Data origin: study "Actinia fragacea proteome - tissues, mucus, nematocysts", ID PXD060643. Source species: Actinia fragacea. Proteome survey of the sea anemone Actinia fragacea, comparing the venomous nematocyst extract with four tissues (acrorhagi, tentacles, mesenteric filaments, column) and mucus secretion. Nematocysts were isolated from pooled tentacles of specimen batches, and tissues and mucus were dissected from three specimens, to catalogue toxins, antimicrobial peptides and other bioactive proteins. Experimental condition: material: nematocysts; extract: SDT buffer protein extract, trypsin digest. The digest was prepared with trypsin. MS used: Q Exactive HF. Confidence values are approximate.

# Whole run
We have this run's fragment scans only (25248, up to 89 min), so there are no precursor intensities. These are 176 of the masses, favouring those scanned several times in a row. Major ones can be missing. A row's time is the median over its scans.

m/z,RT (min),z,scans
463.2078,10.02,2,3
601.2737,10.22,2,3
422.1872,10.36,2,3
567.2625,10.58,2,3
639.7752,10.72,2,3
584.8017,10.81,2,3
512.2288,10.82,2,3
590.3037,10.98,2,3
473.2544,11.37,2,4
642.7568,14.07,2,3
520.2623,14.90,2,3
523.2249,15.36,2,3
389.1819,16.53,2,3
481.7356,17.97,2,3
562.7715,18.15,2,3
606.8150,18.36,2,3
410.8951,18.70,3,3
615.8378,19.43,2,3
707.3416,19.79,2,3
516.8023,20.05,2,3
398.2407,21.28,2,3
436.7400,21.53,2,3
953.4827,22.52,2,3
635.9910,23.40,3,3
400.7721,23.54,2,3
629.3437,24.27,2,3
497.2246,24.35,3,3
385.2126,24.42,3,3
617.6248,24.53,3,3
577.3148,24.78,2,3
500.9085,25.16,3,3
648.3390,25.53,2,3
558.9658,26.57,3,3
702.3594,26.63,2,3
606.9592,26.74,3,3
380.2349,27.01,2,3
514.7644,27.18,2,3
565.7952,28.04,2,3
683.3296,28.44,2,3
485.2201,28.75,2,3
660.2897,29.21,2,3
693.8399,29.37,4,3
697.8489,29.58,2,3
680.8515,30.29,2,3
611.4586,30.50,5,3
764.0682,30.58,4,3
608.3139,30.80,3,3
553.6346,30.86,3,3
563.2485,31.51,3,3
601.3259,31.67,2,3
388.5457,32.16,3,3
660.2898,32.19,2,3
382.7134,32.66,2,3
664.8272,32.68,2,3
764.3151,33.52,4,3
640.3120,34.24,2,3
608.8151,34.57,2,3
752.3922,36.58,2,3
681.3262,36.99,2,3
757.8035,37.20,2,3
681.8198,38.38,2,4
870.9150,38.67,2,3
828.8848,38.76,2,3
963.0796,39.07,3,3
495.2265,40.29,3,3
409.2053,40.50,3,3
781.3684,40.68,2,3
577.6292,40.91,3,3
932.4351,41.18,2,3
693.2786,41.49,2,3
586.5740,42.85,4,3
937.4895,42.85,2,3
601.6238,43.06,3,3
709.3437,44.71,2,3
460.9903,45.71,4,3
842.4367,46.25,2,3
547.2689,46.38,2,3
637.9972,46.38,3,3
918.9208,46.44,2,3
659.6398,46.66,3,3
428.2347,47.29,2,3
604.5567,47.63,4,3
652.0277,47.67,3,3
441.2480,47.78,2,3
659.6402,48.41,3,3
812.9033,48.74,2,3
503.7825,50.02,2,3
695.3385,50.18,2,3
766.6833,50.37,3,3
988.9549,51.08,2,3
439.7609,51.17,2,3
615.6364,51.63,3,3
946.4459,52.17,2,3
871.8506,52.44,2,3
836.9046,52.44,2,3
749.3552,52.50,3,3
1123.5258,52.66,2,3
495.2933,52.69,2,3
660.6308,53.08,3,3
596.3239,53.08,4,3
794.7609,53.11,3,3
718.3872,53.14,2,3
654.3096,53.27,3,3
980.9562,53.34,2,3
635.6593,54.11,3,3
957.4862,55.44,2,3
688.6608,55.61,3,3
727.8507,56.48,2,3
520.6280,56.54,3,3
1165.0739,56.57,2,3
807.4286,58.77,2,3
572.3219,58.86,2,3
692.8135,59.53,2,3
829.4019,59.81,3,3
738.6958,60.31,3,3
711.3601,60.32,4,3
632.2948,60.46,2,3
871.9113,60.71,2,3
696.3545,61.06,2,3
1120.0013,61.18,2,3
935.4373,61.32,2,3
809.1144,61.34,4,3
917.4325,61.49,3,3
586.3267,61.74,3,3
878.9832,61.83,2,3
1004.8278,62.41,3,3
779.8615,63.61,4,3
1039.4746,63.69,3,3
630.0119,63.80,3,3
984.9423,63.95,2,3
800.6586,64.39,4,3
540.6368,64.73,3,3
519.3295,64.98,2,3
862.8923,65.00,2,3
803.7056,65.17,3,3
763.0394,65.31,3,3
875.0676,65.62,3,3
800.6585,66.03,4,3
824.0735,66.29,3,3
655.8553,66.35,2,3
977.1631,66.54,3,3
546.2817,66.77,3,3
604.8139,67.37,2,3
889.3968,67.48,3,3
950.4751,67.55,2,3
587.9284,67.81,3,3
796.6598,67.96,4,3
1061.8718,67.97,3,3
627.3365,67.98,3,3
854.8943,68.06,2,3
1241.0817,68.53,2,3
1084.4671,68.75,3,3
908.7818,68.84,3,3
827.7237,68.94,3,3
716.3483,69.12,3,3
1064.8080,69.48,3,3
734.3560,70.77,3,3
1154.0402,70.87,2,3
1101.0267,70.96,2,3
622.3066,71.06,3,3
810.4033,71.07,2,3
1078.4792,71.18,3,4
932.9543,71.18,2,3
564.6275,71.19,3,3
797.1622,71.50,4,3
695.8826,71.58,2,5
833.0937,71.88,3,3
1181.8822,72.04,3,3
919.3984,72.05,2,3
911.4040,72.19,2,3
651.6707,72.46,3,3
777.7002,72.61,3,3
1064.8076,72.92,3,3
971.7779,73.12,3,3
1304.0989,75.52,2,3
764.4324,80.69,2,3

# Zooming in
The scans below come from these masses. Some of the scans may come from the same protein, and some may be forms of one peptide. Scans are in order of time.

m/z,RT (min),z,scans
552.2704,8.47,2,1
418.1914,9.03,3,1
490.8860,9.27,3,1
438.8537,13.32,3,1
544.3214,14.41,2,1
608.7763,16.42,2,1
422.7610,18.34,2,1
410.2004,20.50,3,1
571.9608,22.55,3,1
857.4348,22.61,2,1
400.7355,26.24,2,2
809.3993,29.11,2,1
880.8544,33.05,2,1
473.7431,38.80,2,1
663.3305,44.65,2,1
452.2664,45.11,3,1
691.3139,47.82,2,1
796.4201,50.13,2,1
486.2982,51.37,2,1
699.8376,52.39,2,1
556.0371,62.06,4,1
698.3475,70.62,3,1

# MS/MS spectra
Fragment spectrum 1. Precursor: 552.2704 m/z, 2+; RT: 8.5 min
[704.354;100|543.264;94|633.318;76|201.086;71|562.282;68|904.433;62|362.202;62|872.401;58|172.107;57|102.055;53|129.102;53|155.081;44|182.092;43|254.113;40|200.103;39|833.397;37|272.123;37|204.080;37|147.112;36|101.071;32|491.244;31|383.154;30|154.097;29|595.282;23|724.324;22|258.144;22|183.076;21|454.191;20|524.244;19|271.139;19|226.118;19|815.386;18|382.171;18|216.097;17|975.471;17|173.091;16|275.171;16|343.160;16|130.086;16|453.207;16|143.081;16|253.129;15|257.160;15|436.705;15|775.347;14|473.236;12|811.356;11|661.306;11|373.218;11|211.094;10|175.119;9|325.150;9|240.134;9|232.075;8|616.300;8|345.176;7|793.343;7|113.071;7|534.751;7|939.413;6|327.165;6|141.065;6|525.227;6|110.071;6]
Suggested sequence: QADEQSIGQK [75%]
Explained peaks: y1 +K 147.112, y2 +Q 275.171, y8 904.433, y9 +A 975.471, b2 +QA 200.103, y1-H2O 129.102, y1-NH3 130.086, y2-H2O 257.160, y2-NH3 258.144, b2-H2O 182.092, b2-NH3 183.076, b8-H2O 811.356, b9-H2O 939.413, a1 101.071, a2 172.107, precursor-H2O(2+) 543.264, Imm-E 102.055

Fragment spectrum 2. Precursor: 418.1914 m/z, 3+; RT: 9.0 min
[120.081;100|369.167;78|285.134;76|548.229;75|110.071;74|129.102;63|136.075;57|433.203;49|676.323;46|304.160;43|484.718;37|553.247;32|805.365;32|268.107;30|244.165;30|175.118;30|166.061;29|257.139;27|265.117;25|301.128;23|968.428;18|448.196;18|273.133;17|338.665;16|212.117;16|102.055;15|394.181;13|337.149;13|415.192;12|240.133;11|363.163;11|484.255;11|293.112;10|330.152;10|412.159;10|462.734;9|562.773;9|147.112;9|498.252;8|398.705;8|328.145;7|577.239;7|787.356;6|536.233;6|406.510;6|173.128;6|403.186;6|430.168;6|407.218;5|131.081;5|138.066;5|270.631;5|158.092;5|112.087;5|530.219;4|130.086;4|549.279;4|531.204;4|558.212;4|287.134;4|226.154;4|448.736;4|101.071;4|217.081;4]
Suggested sequence: FHYEKDEER [99%]
Explained peaks: y1 +R 175.118, y2 +E 304.160, y3 +E 433.203, y4 +D 548.229, y5 +K 676.323, y5(2+) 338.665, y6 +E 805.365, y6(2+) 403.186, y7 +Y 968.428, y7(2+) 484.718, y8(2+) +H 553.247, y8(3+) 369.167, b2 +FH 285.134, b3 +Y 448.196, b4 +E 577.239, y1-NH3 158.092, y2-NH3 287.134, y3-H2O 415.192, y4-H2O 530.219, y4-NH3 531.204, y5-NH3(2+) 330.152, y6-H2O 787.356, y6-H2O(2+) 394.181, a2 257.139, int YE-CO 265.117, int HY-CO 273.133, int YE 293.112, int HY 301.128, int HYE-H2O 412.159, int HYE 430.168, int YEKD 536.233, Imm-E 102.055, Imm-H 110.071, Imm-R-NH3 112.087, Imm-F 120.081, Imm-Y 136.075

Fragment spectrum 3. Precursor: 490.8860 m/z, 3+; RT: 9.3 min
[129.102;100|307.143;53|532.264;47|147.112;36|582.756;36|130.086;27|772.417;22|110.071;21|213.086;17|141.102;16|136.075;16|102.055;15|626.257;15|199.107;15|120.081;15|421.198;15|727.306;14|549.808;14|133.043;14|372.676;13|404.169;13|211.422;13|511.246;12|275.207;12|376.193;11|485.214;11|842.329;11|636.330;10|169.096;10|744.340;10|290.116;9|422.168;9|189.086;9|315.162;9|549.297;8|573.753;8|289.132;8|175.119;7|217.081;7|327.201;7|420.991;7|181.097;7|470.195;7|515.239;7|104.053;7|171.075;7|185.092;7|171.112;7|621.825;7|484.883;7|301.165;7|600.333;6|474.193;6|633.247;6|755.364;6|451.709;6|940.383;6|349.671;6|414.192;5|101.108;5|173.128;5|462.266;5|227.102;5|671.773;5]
Suggested sequence: RC[Carbamidomethyl]SKPDTGFDC[Carbamidomethyl]K [99%]
Explained peaks: y1 +K 147.112, y2 +C[Carbamidomethyl] 307.143, y3 +D 422.168, y5 +GF 626.257, y6 +T 727.306, y7 +D 842.329, y8(2+) +P 470.195, b3 +RC[Carbamidomethyl]S 404.169, b4 +K 532.264, b5(2+) +P 315.162, b6 +D 744.340, b6(2+) 372.676, b8(2+) +TG 451.709, b10(2+) +FD 582.756, y1-H2O 129.102, y1-NH3 130.086, y2-H2O 289.132, y2-NH3 290.116, b4-NH3 515.239, b7-H2O(2+) 414.192, b10-H2O(2+) 573.753, precursor-H2O(3+) 484.883, precursor-NH3(3+) 485.214, int PD-CO 185.092, int DT-CO 189.086, int PD 213.086, int DT 217.081, int PDTGFD 633.247, Imm-K 101.108, Imm-F 120.081, Imm-C(cam) 133.043

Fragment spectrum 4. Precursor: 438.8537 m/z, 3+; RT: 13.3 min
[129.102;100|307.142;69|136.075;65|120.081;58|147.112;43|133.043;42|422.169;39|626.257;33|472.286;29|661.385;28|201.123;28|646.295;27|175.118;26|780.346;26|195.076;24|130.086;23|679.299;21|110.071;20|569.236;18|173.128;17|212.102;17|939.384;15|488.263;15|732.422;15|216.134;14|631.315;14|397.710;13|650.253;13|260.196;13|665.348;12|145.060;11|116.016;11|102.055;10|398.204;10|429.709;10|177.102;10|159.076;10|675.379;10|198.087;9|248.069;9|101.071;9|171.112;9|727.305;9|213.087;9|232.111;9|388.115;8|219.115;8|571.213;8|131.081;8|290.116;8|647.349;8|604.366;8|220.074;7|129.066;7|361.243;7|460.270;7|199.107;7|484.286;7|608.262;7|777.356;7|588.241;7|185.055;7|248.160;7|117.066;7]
Compared with scan 3, the neutral mass is about 156.10 Da lighter. Shared peaks include scan 3's y1, y2, y3, y5 and y6. Shifted by that mass: that scan's b3 to 248.069 (b2 here), b6 to 588.241 (b5 here).
Suggested sequence: C[Carbamidomethyl]SKPDTGFDC[Carbamidomethyl]K [99%]
Explained peaks: y1 +K 147.112, y2 +C[Carbamidomethyl] 307.142, y3 +D 422.169, y4 +F 569.236, y5 +G 626.257, y6 +T 727.305, y8 +PD 939.384, b2 +C[Carbamidomethyl]S 248.069, b5 +KPD 588.241, y1-H2O 129.102, y1-NH3 130.086, y2-NH3 290.116, b5-NH3 571.213, a1 133.043, a2 220.074, Imm-F 120.081

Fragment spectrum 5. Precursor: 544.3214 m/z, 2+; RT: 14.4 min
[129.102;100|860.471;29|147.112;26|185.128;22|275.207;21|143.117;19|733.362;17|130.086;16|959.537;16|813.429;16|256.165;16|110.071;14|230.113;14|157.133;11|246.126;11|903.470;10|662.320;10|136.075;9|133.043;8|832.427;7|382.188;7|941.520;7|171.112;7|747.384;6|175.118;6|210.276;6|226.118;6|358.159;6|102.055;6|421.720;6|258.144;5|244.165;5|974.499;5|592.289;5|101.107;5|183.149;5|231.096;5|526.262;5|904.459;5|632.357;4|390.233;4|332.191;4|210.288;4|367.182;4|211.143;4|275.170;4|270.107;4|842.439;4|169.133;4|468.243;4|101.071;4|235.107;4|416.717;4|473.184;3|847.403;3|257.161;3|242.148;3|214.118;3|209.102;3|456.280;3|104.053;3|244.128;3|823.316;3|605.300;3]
Suggested sequence: KVLDEIDKK [99%]
Explained peaks: y1 +K 147.112, y2 +K 275.207, y3 +D 390.233, y5 +EI 632.357, y6 +D 747.384, y7 +L 860.471, y8 +V 959.537, b4 456.280, b7 +EID 813.429, b8 +K 941.520, y1-H2O 129.102, y1-NH3 130.086, b2-NH3 211.143, a1 101.107, int LDE 358.159, int DEID 473.184, Imm-E 102.055

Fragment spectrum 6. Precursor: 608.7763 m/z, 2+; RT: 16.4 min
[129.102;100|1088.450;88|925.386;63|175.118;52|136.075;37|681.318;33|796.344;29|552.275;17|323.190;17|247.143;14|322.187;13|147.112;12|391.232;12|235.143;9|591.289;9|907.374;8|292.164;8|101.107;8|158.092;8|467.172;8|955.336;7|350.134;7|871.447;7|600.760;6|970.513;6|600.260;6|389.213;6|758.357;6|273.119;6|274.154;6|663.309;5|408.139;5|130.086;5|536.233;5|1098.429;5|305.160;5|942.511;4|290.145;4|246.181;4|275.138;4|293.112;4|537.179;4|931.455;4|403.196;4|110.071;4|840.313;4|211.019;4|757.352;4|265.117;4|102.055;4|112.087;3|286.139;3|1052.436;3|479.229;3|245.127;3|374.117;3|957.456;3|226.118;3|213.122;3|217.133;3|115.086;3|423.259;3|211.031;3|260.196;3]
Suggested sequence: KYEDEYVDR [99%]
Explained peaks: y1 +R 175.118, y2 +D 290.145, y3 +V 389.213, y4 +Y 552.275, y5 +E 681.318, y6 +D 796.344, y7 +E 925.386, y8 +Y 1088.450, b2 +KY 292.164, b4 +ED 536.233, y1-NH3 158.092, y2-NH3 273.119, y5-H2O 663.309, y7-H2O 907.374, b2-H2O 274.154, b2-NH3 275.138, b3-H2O 403.196, a1 101.107, precursor-NH3(2+) 600.260, int YE-CO 265.117, int YE 293.112, int EDE 374.117, int YED 408.139, int YEDE 537.179, Imm-E 102.055, Imm-R-NH3 112.087, Imm-Y 136.075, precursor-NH3(2+) iso1 600.760

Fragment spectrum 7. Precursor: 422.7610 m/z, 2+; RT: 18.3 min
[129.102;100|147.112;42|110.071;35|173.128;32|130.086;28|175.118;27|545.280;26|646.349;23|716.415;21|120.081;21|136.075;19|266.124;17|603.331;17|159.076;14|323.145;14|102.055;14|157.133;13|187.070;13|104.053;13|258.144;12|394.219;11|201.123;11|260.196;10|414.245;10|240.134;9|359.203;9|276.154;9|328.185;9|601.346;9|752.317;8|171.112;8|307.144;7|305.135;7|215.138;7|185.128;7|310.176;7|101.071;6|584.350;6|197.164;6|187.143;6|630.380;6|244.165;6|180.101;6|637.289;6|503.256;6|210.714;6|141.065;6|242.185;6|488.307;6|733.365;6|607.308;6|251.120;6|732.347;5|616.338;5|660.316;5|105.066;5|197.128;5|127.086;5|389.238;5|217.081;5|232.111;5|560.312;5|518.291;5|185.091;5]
Suggested sequence: KLDVLEK [98%]
Explained peaks: y1 +K 147.112, y2 +E 276.154, y3 +L 389.238, y4 +V 488.307, y5 +D 603.331, y6 +L 716.415, b2 +KL 242.185, y1-H2O 129.102, y1-NH3 130.086, y2-H2O 258.144, precursor-NH3(2+) 414.245, Imm-E 102.055

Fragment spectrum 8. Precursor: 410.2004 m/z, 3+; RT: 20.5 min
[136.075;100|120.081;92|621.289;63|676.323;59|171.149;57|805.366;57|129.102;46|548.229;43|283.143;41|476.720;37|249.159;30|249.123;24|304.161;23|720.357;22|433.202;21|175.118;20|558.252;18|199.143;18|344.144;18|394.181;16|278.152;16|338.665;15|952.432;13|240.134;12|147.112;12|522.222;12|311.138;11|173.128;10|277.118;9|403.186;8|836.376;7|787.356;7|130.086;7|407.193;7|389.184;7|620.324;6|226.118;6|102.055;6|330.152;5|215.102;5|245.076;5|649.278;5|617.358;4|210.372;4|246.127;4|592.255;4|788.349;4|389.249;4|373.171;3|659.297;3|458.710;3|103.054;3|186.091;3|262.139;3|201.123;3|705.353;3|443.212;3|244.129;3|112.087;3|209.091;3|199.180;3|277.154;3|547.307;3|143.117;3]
Suggested sequence: IYFEKDEER [99%]
Explained peaks: y1 +R 175.118, y2 +E 304.161, y3 +E 433.202, y4 +D 548.229, y5 +K 676.323, y5(2+) 338.665, y6 +E 805.366, y6(2+) 403.186, y7 +F 952.432, y7(2+) 476.720, y8(2+) +Y 558.252, b2 +IY 277.154, y5-NH3 659.297, y5-NH3(2+) 330.152, y6-H2O 787.356, y6-H2O(2+) 394.181, a2 249.159, int KD 244.129, int DE 245.076, int FE-CO 249.123, int FE 277.118, int YF-CO 283.143, int YF 311.138, int EKD 373.171, Imm-E 102.055, Imm-R-NH3 112.087, Imm-F 120.081, Imm-Y 136.075
Likely also present: VVVDEMK, charge 2, m/z 410.22; its peaks: y1 147.112, b2 199.143, y2 278.152, y3 407.193, y4 522.222, y5 621.289, y6 720.357

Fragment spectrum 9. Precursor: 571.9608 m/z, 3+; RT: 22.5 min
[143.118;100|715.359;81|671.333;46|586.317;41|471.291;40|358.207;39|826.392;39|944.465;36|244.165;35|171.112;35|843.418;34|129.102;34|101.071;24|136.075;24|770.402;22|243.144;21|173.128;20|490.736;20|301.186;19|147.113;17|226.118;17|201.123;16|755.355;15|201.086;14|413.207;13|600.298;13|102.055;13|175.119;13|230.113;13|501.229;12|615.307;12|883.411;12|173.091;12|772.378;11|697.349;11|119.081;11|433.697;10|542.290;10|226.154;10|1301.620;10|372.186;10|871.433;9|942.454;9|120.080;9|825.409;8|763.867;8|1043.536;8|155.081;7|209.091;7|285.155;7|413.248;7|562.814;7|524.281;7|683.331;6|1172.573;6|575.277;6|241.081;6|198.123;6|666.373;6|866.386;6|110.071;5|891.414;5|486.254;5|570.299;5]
Suggested sequence: AVNKEEVTQEDLGGPK [99%]
Explained peaks: y1 +K 147.113, y2 +P 244.165, y3 +G 301.186, y4 +G 358.207, y5 +L 471.291, y6 +D 586.317, y7 +E 715.359, y8 +Q 843.418, y9 +T 944.465, y10 +V 1043.536, y11 +E 1172.573, y12 +E 1301.620, y14(2+) +NK 772.378, b2 +AV 171.112, b3 +N 285.155, b4 +K 413.248, b5 +E 542.290, b6 +E 671.333, b7 +V 770.402, y1-H2O 129.102, y2-H2O 226.154, y7-H2O 697.349, y8-H2O 825.409, y8-NH3 826.392, y8-H2O(2+) 413.207, y14-NH3(2+) 763.867, b4-H2O(2+) 198.123, b5-H2O 524.281, a2 143.118, int GP 155.081, int VT-CO 173.128, int VT 201.123, int TQ 230.113, int NK 243.144, int NKE 372.186, int KEEV 486.254, int NKEE 501.229, Imm-Q 101.071, Imm-E 102.055

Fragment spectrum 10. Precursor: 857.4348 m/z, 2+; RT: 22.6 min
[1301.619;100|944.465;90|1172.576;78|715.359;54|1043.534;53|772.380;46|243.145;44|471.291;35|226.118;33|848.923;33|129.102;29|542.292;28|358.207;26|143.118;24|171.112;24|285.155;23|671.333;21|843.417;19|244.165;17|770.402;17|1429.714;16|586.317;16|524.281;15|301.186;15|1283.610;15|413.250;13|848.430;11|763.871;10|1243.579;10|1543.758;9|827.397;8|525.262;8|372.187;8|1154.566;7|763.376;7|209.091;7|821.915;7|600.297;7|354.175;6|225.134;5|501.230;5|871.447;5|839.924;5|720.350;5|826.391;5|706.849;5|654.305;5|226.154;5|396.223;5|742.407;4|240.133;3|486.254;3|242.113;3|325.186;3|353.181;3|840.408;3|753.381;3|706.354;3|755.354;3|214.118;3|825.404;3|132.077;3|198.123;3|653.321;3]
Same neutral mass as scan 9, in a different charge state and at about the same time. The peaks in common include that scan's y6, y7, y8, y9, y10, y11, y12 and y14(2+).
Suggested sequence: AVNKEEVTQEDLGGPK [99%]
Explained peaks: y2 +PK 244.165, y3 +G 301.186, y4 +G 358.207, y5 +L 471.291, y6 +D 586.317, y7 +E 715.359, y8 +Q 843.417, y9 +T 944.465, y10 +V 1043.534, y11 +E 1172.576, y12 +E 1301.619, y13 +K 1429.714, y14 +N 1543.758, y14(2+) 772.380, y15(2+) +V 821.915, b2 +AV 171.112, b3 +N 285.155, b4 +K 413.250, b5 +E 542.292, b6 +E 671.333, b7 +V 770.402, b8 +T 871.447, b11 +QED 1243.579, y1-H2O 129.102, y2-H2O 226.154, y8-H2O 825.404, y8-NH3 826.391, y11-H2O 1154.566, y12-H2O 1283.610, y13-H2O(2+) 706.354, y13-NH3(2+) 706.849, y14-H2O(2+) 763.376, y14-NH3(2+) 763.871, b4-NH3 396.223, b5-H2O 524.281, b5-NH3 525.262, b6-H2O 653.321, b6-NH3 654.305, b7-NH3 753.381, a2 143.118, a7 742.407, precursor-H2O(2+) 848.430, precursor-NH3(2+) 848.923, int VN 214.118, int NK 243.145, int LGGP 325.186, int NKE-H2O 354.175, int NKE 372.187, int KEEV 486.254, int NKEE 501.230

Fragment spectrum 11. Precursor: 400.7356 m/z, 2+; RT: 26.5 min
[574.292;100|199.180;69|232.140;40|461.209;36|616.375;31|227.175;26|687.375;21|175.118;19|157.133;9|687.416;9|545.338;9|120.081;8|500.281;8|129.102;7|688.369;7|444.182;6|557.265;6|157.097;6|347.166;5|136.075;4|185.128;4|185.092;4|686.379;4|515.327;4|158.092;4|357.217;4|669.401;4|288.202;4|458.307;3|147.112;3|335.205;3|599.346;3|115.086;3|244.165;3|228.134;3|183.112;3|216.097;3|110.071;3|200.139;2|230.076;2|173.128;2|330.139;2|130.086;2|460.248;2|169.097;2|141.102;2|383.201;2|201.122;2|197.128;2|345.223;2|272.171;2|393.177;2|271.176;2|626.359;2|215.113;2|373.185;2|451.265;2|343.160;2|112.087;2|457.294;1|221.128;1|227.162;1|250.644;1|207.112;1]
Suggested sequence: SPASLIGR [99%]
Explained peaks: y1 +R 175.118, y2 +G 232.140, y3 +I 345.223, y4 +L 458.307, y5 +S 545.338, y6 +A 616.375, y7(2+) +P 357.217, b2 +SP 185.092, b4 +AS 343.160, y1-NH3 158.092, y2-NH3 215.113, y6-NH3 599.346, a2 157.097, a3 228.134, Imm-R-NH3 112.087

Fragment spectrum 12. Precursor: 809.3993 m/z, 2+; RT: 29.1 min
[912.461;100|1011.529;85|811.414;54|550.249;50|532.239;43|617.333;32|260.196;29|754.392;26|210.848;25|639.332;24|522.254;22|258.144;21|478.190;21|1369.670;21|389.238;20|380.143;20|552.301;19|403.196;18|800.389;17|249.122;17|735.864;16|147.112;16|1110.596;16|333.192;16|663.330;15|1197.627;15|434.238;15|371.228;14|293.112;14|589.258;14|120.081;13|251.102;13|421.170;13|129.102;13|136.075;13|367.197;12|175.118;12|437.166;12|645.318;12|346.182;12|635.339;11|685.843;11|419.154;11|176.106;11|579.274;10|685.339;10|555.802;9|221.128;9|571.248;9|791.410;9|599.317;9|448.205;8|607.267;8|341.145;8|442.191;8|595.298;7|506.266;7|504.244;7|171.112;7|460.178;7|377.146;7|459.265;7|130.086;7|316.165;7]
Suggested sequence: FTGDSVVTGHGTINGR [99%]
Explained peaks: y1 +R 175.118, y3 +NG 346.182, y4 +I 459.265, y6 +GT 617.333, y7 +H 754.392, y8 +G 811.414, y9 +T 912.461, y10 +V 1011.529, y10(2+) 506.266, y11 +V 1110.596, y11(2+) 555.802, y12 +S 1197.627, y12(2+) 599.317, y14 +GD 1369.670, y14(2+) 685.339, y15(2+) +T 735.864, b2 +FT 249.122, b4 +GD 421.170, b6 +SV 607.267, b6-H2O 589.258, a2 221.128, a6 579.274, precursor-H2O(2+) 800.389, int VTG 258.144, Imm-F 120.081, y14(2+) iso1 685.843

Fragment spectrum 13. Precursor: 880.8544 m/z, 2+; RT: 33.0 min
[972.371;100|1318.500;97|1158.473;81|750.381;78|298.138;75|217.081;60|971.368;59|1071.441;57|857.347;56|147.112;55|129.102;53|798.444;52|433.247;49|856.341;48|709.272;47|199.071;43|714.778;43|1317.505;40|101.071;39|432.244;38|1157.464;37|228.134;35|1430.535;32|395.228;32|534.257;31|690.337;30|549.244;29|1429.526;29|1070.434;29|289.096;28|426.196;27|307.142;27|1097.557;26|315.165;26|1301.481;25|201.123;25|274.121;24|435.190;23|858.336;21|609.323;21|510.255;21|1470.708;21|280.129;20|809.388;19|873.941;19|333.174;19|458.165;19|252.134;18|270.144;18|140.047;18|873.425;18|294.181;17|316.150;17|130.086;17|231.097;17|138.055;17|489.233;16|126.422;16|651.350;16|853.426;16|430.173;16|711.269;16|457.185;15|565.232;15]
Suggested sequence: ESVQC[Carbamidomethyl]SVDFC[Carbamidomethyl]NQC[Carbamidomethyl]K [99%]
Explained peaks: y1 +K 147.112, y2 +C[Carbamidomethyl] 307.142, y4 +NQ 549.244, y5 +C[Carbamidomethyl] 709.272, y6 +F 856.341, y7 +D 971.368, y8 +V 1070.434, y9 +S 1157.464, y10 +C[Carbamidomethyl] 1317.505, b2 +ES 217.081, b3 +V 316.150, y1-H2O 129.102, y1-NH3 130.086, b2-H2O 199.071, b3-H2O 298.138, b4-H2O 426.196, int SVQ 315.165, Imm-Q 101.071

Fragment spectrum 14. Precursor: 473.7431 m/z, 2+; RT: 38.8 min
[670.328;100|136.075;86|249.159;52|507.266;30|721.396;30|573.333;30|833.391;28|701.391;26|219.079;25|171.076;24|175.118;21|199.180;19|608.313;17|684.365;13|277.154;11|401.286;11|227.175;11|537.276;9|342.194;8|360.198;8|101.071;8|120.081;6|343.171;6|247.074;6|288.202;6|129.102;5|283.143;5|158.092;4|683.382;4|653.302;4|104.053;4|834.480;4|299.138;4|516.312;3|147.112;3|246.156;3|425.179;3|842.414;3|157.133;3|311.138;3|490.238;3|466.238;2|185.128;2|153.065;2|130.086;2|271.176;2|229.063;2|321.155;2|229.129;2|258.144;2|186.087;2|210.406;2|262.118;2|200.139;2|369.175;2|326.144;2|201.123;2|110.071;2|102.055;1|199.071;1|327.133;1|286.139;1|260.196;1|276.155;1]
Suggested sequence: LYYFNAR [99%]
Explained peaks: y1 +R 175.118, y2 +A 246.156, y3 +N 360.198, y4 +F 507.266, y5 +Y 670.328, y6 +Y 833.391, b2 +LY 277.154, y1-NH3 158.092, y2-NH3 229.129, y3-NH3 343.171, y4-NH3 490.238, y5-NH3 653.302, a2 249.159, int NA 186.087, int FN 262.118, int YF-CO 283.143, int YY-CO 299.138, int YF 311.138, int YY 327.133, int YFN 425.179, Imm-F 120.081, Imm-Y 136.075

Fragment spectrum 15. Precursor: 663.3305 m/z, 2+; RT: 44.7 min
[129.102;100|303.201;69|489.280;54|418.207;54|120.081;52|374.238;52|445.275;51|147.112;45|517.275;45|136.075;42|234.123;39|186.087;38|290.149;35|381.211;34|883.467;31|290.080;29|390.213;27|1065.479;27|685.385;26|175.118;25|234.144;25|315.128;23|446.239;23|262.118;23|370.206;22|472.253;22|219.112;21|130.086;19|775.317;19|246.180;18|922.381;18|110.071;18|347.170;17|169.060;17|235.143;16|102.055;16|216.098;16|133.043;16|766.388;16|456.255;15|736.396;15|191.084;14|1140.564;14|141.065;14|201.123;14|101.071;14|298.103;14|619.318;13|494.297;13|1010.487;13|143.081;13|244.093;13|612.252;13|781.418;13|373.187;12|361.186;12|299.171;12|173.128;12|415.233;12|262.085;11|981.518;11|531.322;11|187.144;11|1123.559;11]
Suggested sequence: ANEQFNQIFSK [99%]
Explained peaks: y1 +K 147.112, y2 +S 234.144, y3 +F 381.211, y4 +I 494.297, y6 +NQ 736.396, y7 +F 883.467, y9 +EQ 1140.564, b2 +AN 186.087, b3 +E 315.128, y1-H2O 129.102, y1-NH3 130.086, b2-NH3 169.060, b3-NH3 298.103, Imm-Q 101.071, Imm-E 102.055, Imm-F 120.081

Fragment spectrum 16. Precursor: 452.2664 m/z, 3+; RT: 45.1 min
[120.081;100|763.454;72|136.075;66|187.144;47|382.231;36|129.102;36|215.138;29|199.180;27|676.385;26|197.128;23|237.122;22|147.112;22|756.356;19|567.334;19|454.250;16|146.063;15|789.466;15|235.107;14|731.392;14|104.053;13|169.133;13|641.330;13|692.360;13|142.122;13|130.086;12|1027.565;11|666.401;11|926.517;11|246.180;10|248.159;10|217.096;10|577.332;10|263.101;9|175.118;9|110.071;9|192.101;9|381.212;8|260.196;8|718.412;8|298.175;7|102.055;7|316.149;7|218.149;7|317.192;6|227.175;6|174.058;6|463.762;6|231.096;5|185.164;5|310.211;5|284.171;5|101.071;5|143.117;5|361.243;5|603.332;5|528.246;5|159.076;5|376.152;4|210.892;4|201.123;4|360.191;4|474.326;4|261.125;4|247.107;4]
Suggested sequence: ITLTYPVIHAAR [99%]
Explained peaks: y1 +R 175.118, y3 +AA 317.192, y4 +H 454.250, y5 +I 567.334, y5(2+) 284.171, y6 +V 666.401, y7 +P 763.454, y7(2+) 382.231, y8 +Y 926.517, y8(2+) 463.762, y9 +T 1027.565, b2 +IT 215.138, b2-H2O 197.128, b3-H2O 310.211, a2 187.144, int YPV 360.191, Imm-H 110.071, Imm-Y 136.075

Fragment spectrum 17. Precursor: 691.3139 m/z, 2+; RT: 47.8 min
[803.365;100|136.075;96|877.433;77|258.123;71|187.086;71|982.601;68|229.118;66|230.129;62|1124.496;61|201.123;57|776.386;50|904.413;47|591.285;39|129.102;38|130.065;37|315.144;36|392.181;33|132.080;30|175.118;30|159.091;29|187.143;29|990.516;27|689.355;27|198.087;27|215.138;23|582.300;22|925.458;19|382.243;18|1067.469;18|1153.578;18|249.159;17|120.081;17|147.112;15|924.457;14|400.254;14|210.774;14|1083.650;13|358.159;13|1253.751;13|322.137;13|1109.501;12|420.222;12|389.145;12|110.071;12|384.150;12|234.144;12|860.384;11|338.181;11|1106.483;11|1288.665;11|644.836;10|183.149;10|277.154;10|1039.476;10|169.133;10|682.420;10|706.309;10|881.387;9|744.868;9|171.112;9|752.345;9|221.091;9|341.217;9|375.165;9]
Suggested sequence: AWGYTPDGNWSK [99%]
Explained peaks: y1 +K 147.112, y2 +S 234.144, y3 +W 420.222, y5 +GN 591.285, y6 +D 706.309, y7 +P 803.365, y8 +T 904.413, y9 +Y 1067.469, y10 +G 1124.496, b2 +AW 258.123, b3 +G 315.144, y1-H2O 129.102, y10-H2O 1106.483, a2 230.129, int GYT 322.137, int PDGN 384.150, Imm-Y 136.075, Imm-W 159.091
Likely also present: DIYLTSGASEGIR, charge 2, m/z 691.35; its peaks: y1 175.118, b2 229.118, b3 392.181, y7 689.355, y8 776.386, y9 877.433, y10 990.516, y11 1153.578

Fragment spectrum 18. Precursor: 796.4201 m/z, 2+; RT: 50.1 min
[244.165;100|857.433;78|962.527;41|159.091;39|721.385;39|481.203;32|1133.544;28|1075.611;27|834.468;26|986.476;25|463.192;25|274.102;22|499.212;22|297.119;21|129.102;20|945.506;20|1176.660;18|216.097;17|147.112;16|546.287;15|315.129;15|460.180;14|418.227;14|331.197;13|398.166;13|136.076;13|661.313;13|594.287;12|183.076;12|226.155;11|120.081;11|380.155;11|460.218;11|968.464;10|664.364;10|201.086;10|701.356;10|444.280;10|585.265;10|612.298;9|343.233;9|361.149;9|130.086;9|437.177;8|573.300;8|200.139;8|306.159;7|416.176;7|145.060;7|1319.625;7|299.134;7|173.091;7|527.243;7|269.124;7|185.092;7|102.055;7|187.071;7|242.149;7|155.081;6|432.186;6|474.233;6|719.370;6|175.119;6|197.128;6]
Suggested sequence: EANTTIQLGGYTVPK [99%]
Explained peaks: y1 +K 147.112, y2 +P 244.165, y3 +V 343.233, y4 +T 444.280, y6 +GY 664.364, y7 +G 721.385, y8 +L 834.468, y9 +Q 962.527, y10 +I 1075.611, y11 +T 1176.660, b2 +EA 201.086, b3 +N 315.129, b4 +T 416.176, y1-H2O 129.102, y1-NH3 130.086, y2-H2O 226.155, y9-NH3 945.506, b2-H2O 183.076, b3-H2O 297.119, b4-H2O 398.166, b5-H2O 499.212, b6-H2O 612.298, b10-NH3 968.464, a1 102.055, a2 173.091, int VP 197.128, int NT 216.097, int IQ 242.149, Imm-Y 136.076

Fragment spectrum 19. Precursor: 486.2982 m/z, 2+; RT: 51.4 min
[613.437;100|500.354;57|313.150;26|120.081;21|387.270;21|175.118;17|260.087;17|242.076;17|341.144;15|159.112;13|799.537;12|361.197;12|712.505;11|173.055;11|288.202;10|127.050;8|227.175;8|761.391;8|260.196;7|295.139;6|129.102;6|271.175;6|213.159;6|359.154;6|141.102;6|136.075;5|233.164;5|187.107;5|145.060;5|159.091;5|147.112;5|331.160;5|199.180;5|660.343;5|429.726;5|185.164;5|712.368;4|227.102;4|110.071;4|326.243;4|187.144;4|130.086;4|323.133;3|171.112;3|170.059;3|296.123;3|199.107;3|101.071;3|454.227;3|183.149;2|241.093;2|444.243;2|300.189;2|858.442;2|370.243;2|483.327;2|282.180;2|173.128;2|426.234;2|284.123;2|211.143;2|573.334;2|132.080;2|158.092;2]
Suggested sequence: GDSVILVLR [99%]
Explained peaks: y1 +R 175.118, y2 +L 288.202, y3 +V 387.270, y4 +L 500.354, y5 +I 613.437, y6 +V 712.505, y7 +S 799.537, b2 +GD 173.055, b3 +S 260.087, b4 +V 359.154, y1-NH3 158.092, y2-NH3 271.175, y3-NH3 370.243, y4-NH3 483.327, b3-H2O 242.076, b4-H2O 341.144, b5-H2O 454.227, a2 145.060, a4 331.160, int SV-CO 159.112, int VI-CO 185.164, int SV 187.107, int IL-CO 199.180, int VI 213.159, int IL 227.175, int SVI-H2O 282.180, int SVI 300.189, int VIL 326.243

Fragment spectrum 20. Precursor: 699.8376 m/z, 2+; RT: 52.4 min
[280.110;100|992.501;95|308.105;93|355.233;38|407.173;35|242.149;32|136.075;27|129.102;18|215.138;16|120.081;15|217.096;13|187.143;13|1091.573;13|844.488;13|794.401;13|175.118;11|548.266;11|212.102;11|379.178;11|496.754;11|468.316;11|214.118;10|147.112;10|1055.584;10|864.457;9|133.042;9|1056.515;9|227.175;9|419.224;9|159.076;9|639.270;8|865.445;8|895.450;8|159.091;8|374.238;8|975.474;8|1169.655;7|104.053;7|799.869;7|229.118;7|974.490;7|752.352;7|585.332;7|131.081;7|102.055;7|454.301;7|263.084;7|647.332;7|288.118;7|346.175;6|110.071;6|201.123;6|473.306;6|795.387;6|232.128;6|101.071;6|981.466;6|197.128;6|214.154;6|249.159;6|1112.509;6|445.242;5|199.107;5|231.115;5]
Suggested sequence: C[Carbamidomethyl]FVPTFVENSAK [99%]
Explained peaks: y1 +K 147.112, y4 +NSA 419.224, y5 +E 548.266, y6 +V 647.332, y7 +F 794.401, y8 +T 895.450, y9 +P 992.501, y9(2+) 496.754, y10 +V 1091.573, b2 +C[Carbamidomethyl]F 308.105, b3 +V 407.173, y1-H2O 129.102, y2-NH3 201.123, y9-H2O 974.490, y9-NH3 975.474, a1 133.042, a2 280.110, a3 379.178, int SA-CO 131.081, int SA 159.076, int VP 197.128, int PT 199.107, int VE 229.118, int PTF 346.175, int FVPT 445.242, Imm-E 102.055, Imm-F 120.081

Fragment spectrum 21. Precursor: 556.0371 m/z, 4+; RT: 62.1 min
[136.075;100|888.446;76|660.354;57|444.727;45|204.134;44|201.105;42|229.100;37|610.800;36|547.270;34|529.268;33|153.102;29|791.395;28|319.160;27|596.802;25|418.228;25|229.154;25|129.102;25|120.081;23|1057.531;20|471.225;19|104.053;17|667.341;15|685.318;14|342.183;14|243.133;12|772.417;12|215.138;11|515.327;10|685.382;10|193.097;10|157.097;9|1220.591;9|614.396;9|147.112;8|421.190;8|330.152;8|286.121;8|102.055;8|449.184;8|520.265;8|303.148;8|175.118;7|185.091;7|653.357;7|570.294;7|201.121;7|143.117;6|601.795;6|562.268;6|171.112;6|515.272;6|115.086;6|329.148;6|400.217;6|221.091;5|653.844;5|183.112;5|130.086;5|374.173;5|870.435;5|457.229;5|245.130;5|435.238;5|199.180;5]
Suggested sequence: KKEEGLSPMGYLPMLEVDGK [99%]
Explained peaks: y1 +K 147.112, y2 +G 204.134, y3 +D 319.160, y4 +V 418.228, y5 +E 547.270, y6 +L 660.354, y7 +M 791.395, y8 +P 888.446, y8(2+) 444.727, b2(2+) +KK 129.102, b6 685.382, b7 +S 772.417, b8(2+) +P 435.238, b10 +MG 1057.531, b10(2+) 529.268, b11 +Y 1220.591, b11(2+) 610.800, b12(2+) +L 667.341, y1-NH3 130.086, y4-H2O 400.217, y4-NH3(2+) 201.105, y8-H2O 870.435, b10-H2O(2+) 520.265, b11-H2O(2+) 601.795, int GL-CO 143.117, int SP-CO 157.097, int GL 171.112, int LS-H2O 183.112, int SP 185.091, int GY-CO 193.097, int LS 201.121, int LE-CO 215.138, int GY 221.091, int PM 229.100, int LE 243.133, int ML 245.130, int PMG 286.121, int LPM 342.183, int MLE 374.173, int PMGY 449.184, int LEVD 457.229, int PMLE 471.225, int PMGYL 562.268, int PMLEV 570.294, int PMLEVD 685.318, Imm-E 102.055, Imm-M 104.053, Imm-Y 136.075

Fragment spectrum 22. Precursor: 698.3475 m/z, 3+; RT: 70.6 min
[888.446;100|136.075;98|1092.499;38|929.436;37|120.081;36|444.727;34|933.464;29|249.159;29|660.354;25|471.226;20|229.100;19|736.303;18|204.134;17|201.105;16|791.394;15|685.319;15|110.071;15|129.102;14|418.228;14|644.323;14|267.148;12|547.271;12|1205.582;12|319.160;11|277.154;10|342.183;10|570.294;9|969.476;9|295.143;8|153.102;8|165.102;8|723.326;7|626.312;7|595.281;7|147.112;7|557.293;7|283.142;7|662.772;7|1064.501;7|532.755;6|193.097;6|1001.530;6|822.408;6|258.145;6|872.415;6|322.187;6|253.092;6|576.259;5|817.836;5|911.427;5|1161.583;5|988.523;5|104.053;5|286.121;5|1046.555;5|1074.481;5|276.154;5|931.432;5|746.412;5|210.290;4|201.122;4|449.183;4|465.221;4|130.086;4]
Compared with scan 21, this peptide measures about 128.10 Da lighter. Shared peaks include that scan's y2, y3, y4, y5, y6, y7, y8 and y8(2+). Moved by the same mass, divided by the ion's charge: that scan's b6 to 557.293 (b5 here), b7 to 644.323 (b6 here), b10 to 929.436 (b9 here), b10(2+) to 465.221 (b9(2+) here), b11 to 1092.499 (b10 here).
Suggested sequence: KEEGLSPMGYLPMLEVDGK [99%]
Explained peaks: y1 +K 147.112, y2 +G 204.134, y3 +D 319.160, y4 +V 418.228, y5 +E 547.271, y6 +L 660.354, y7 +M 791.394, y8 +P 888.446, y8(2+) 444.727, y9 +L 1001.530, b2 +KE 258.145, b5 +EGL 557.293, b6 +S 644.323, b8 +PM 872.415, b9 +G 929.436, b9(2+) 465.221, b10 +Y 1092.499, b11 +L 1205.582, y1-H2O 129.102, y1-NH3 130.086, y4-NH3(2+) 201.105, b6-H2O 626.312, b9-H2O 911.427, b10-H2O 1074.481, a10 1064.501, int LS 201.122, int PM 229.100, int YL-CO 249.159, int YL 277.154, int PMG 286.121, int LPM 342.183, int PMGY 449.183, int PMLE 471.226, int PMLEV 570.294, int PMLEVD 685.319, Imm-M 104.053, Imm-Y 136.075

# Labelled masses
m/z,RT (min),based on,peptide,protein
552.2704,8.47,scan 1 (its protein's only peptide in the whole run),QADEQSIGQK (uncertain),"Tubulin-specific chaperone C-like (A0A6P8HW38), if the peptide is right (rests on one peptide)"
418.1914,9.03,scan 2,FHYEKDEER,Uncharacterized protein LOC116290139 (A0A6P8H980)
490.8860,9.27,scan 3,RC[Carbamidomethyl]SKPDTGFDC[Carbamidomethyl]K,Secreted protein PRY1-like (A0A6P8IMI0)
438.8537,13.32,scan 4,C[Carbamidomethyl]SKPDTGFDC[Carbamidomethyl]K,Secreted protein PRY1-like (A0A6P8IMI0)
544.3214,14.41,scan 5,KVLDEIDKK,"Propionyl-CoA carboxylase beta chain, mitochondrial (A0A6P8H929)"
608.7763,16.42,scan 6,KYEDEYVDR,"Propionyl-CoA carboxylase beta chain, mitochondrial (A0A6P8H929)"
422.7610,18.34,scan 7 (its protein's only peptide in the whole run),KLDVLEK,Uncharacterized protein LOC116287292 (A0A6P8H2J2) (rests on one peptide)
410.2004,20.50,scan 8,IYFEKDEER,Uncharacterized protein LOC116290139 (A0A6P8H980)
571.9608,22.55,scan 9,AVNKEEVTQEDLGGPK,"Propionyl-CoA carboxylase beta chain, mitochondrial (A0A6P8H929)"
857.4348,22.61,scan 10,AVNKEEVTQEDLGGPK,"Propionyl-CoA carboxylase beta chain, mitochondrial (A0A6P8H929)"
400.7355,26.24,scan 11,SPASLIGR,Taurochenodeoxycholic 6 alpha-hydroxylase-like (A0A6P8IGN3)
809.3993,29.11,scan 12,FTGDSVVTGHGTINGR,"Propionyl-CoA carboxylase beta chain, mitochondrial (A0A6P8H929)"
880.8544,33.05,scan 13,ESVQC[Carbamidomethyl]SVDFC[Carbamidomethyl]NQC[Carbamidomethyl]K,Uncharacterized protein LOC116299336 (A0A6P8I9C2)
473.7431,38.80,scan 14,LYYFNAR,Uncharacterized protein LOC116290139 (A0A6P8H980)
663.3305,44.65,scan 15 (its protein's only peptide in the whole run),ANEQFNQIFSK,Active breakpoint cluster region-related protein-like (A0A6P8HXE2) (rests on one peptide)
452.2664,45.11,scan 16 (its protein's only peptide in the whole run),ITLTYPVIHAAR,6-phosphogluconolactonase (A0A6P8IEB6) (rests on one peptide)
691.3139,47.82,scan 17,AWGYTPDGNWSK,NADH dehydrogenase [ubiquinone] 1 beta subcomplex subunit 10 (A0A6P8H9V8)
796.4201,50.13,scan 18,EANTTIQLGGYTVPK,Taurochenodeoxycholic 6 alpha-hydroxylase-like (A0A6P8IGN3)
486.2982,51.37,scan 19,GDSVILVLR,Small nuclear ribonucleoprotein Sm D2 (A0A6P8H6S3)
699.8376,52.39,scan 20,C[Carbamidomethyl]FVPTFVENSAK,Taurochenodeoxycholic 6 alpha-hydroxylase-like (A0A6P8IGN3)
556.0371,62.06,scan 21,KKEEGLSPMGYLPMLEVDGK,Uncharacterized protein LOC116290139 (A0A6P8H980)
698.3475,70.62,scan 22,KEEGLSPMGYLPMLEVDGK,Uncharacterized protein LOC116290139 (A0A6P8H980)

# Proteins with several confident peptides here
- Scans 2, 8, 14, 21 and 22: 5 peptides of Uncharacterized protein LOC116290139 (LOC116290139, A0A6P8H980, Actinia tenebrosa). These scans cover residues 42-61, 107-115, 232-238 and 333-341 of its 430 residues.
- Scans 3 and 4: 2 peptides of Secreted protein PRY1-like (LOC116302439, A0A6P8IMI0, Actinia tenebrosa). These scans cover residues 440-451 of its 539 residues.
- Scans 5, 6, 9, 10 and 12: 4 peptides of Propionyl-CoA carboxylase beta chain, mitochondrial (LOC116286817, A0A6P8H929, Actinia tenebrosa). These scans cover residues 44-52, 110-125, 241-256 and 428-436 of its 486 residues.
- Scans 11, 18 and 20: 3 peptides of Taurochenodeoxycholic 6 alpha-hydroxylase-like (LOC116301021, A0A6P8IGN3, Actinia tenebrosa). These scans cover residues 163-174 and 385-407 of its 440 residues.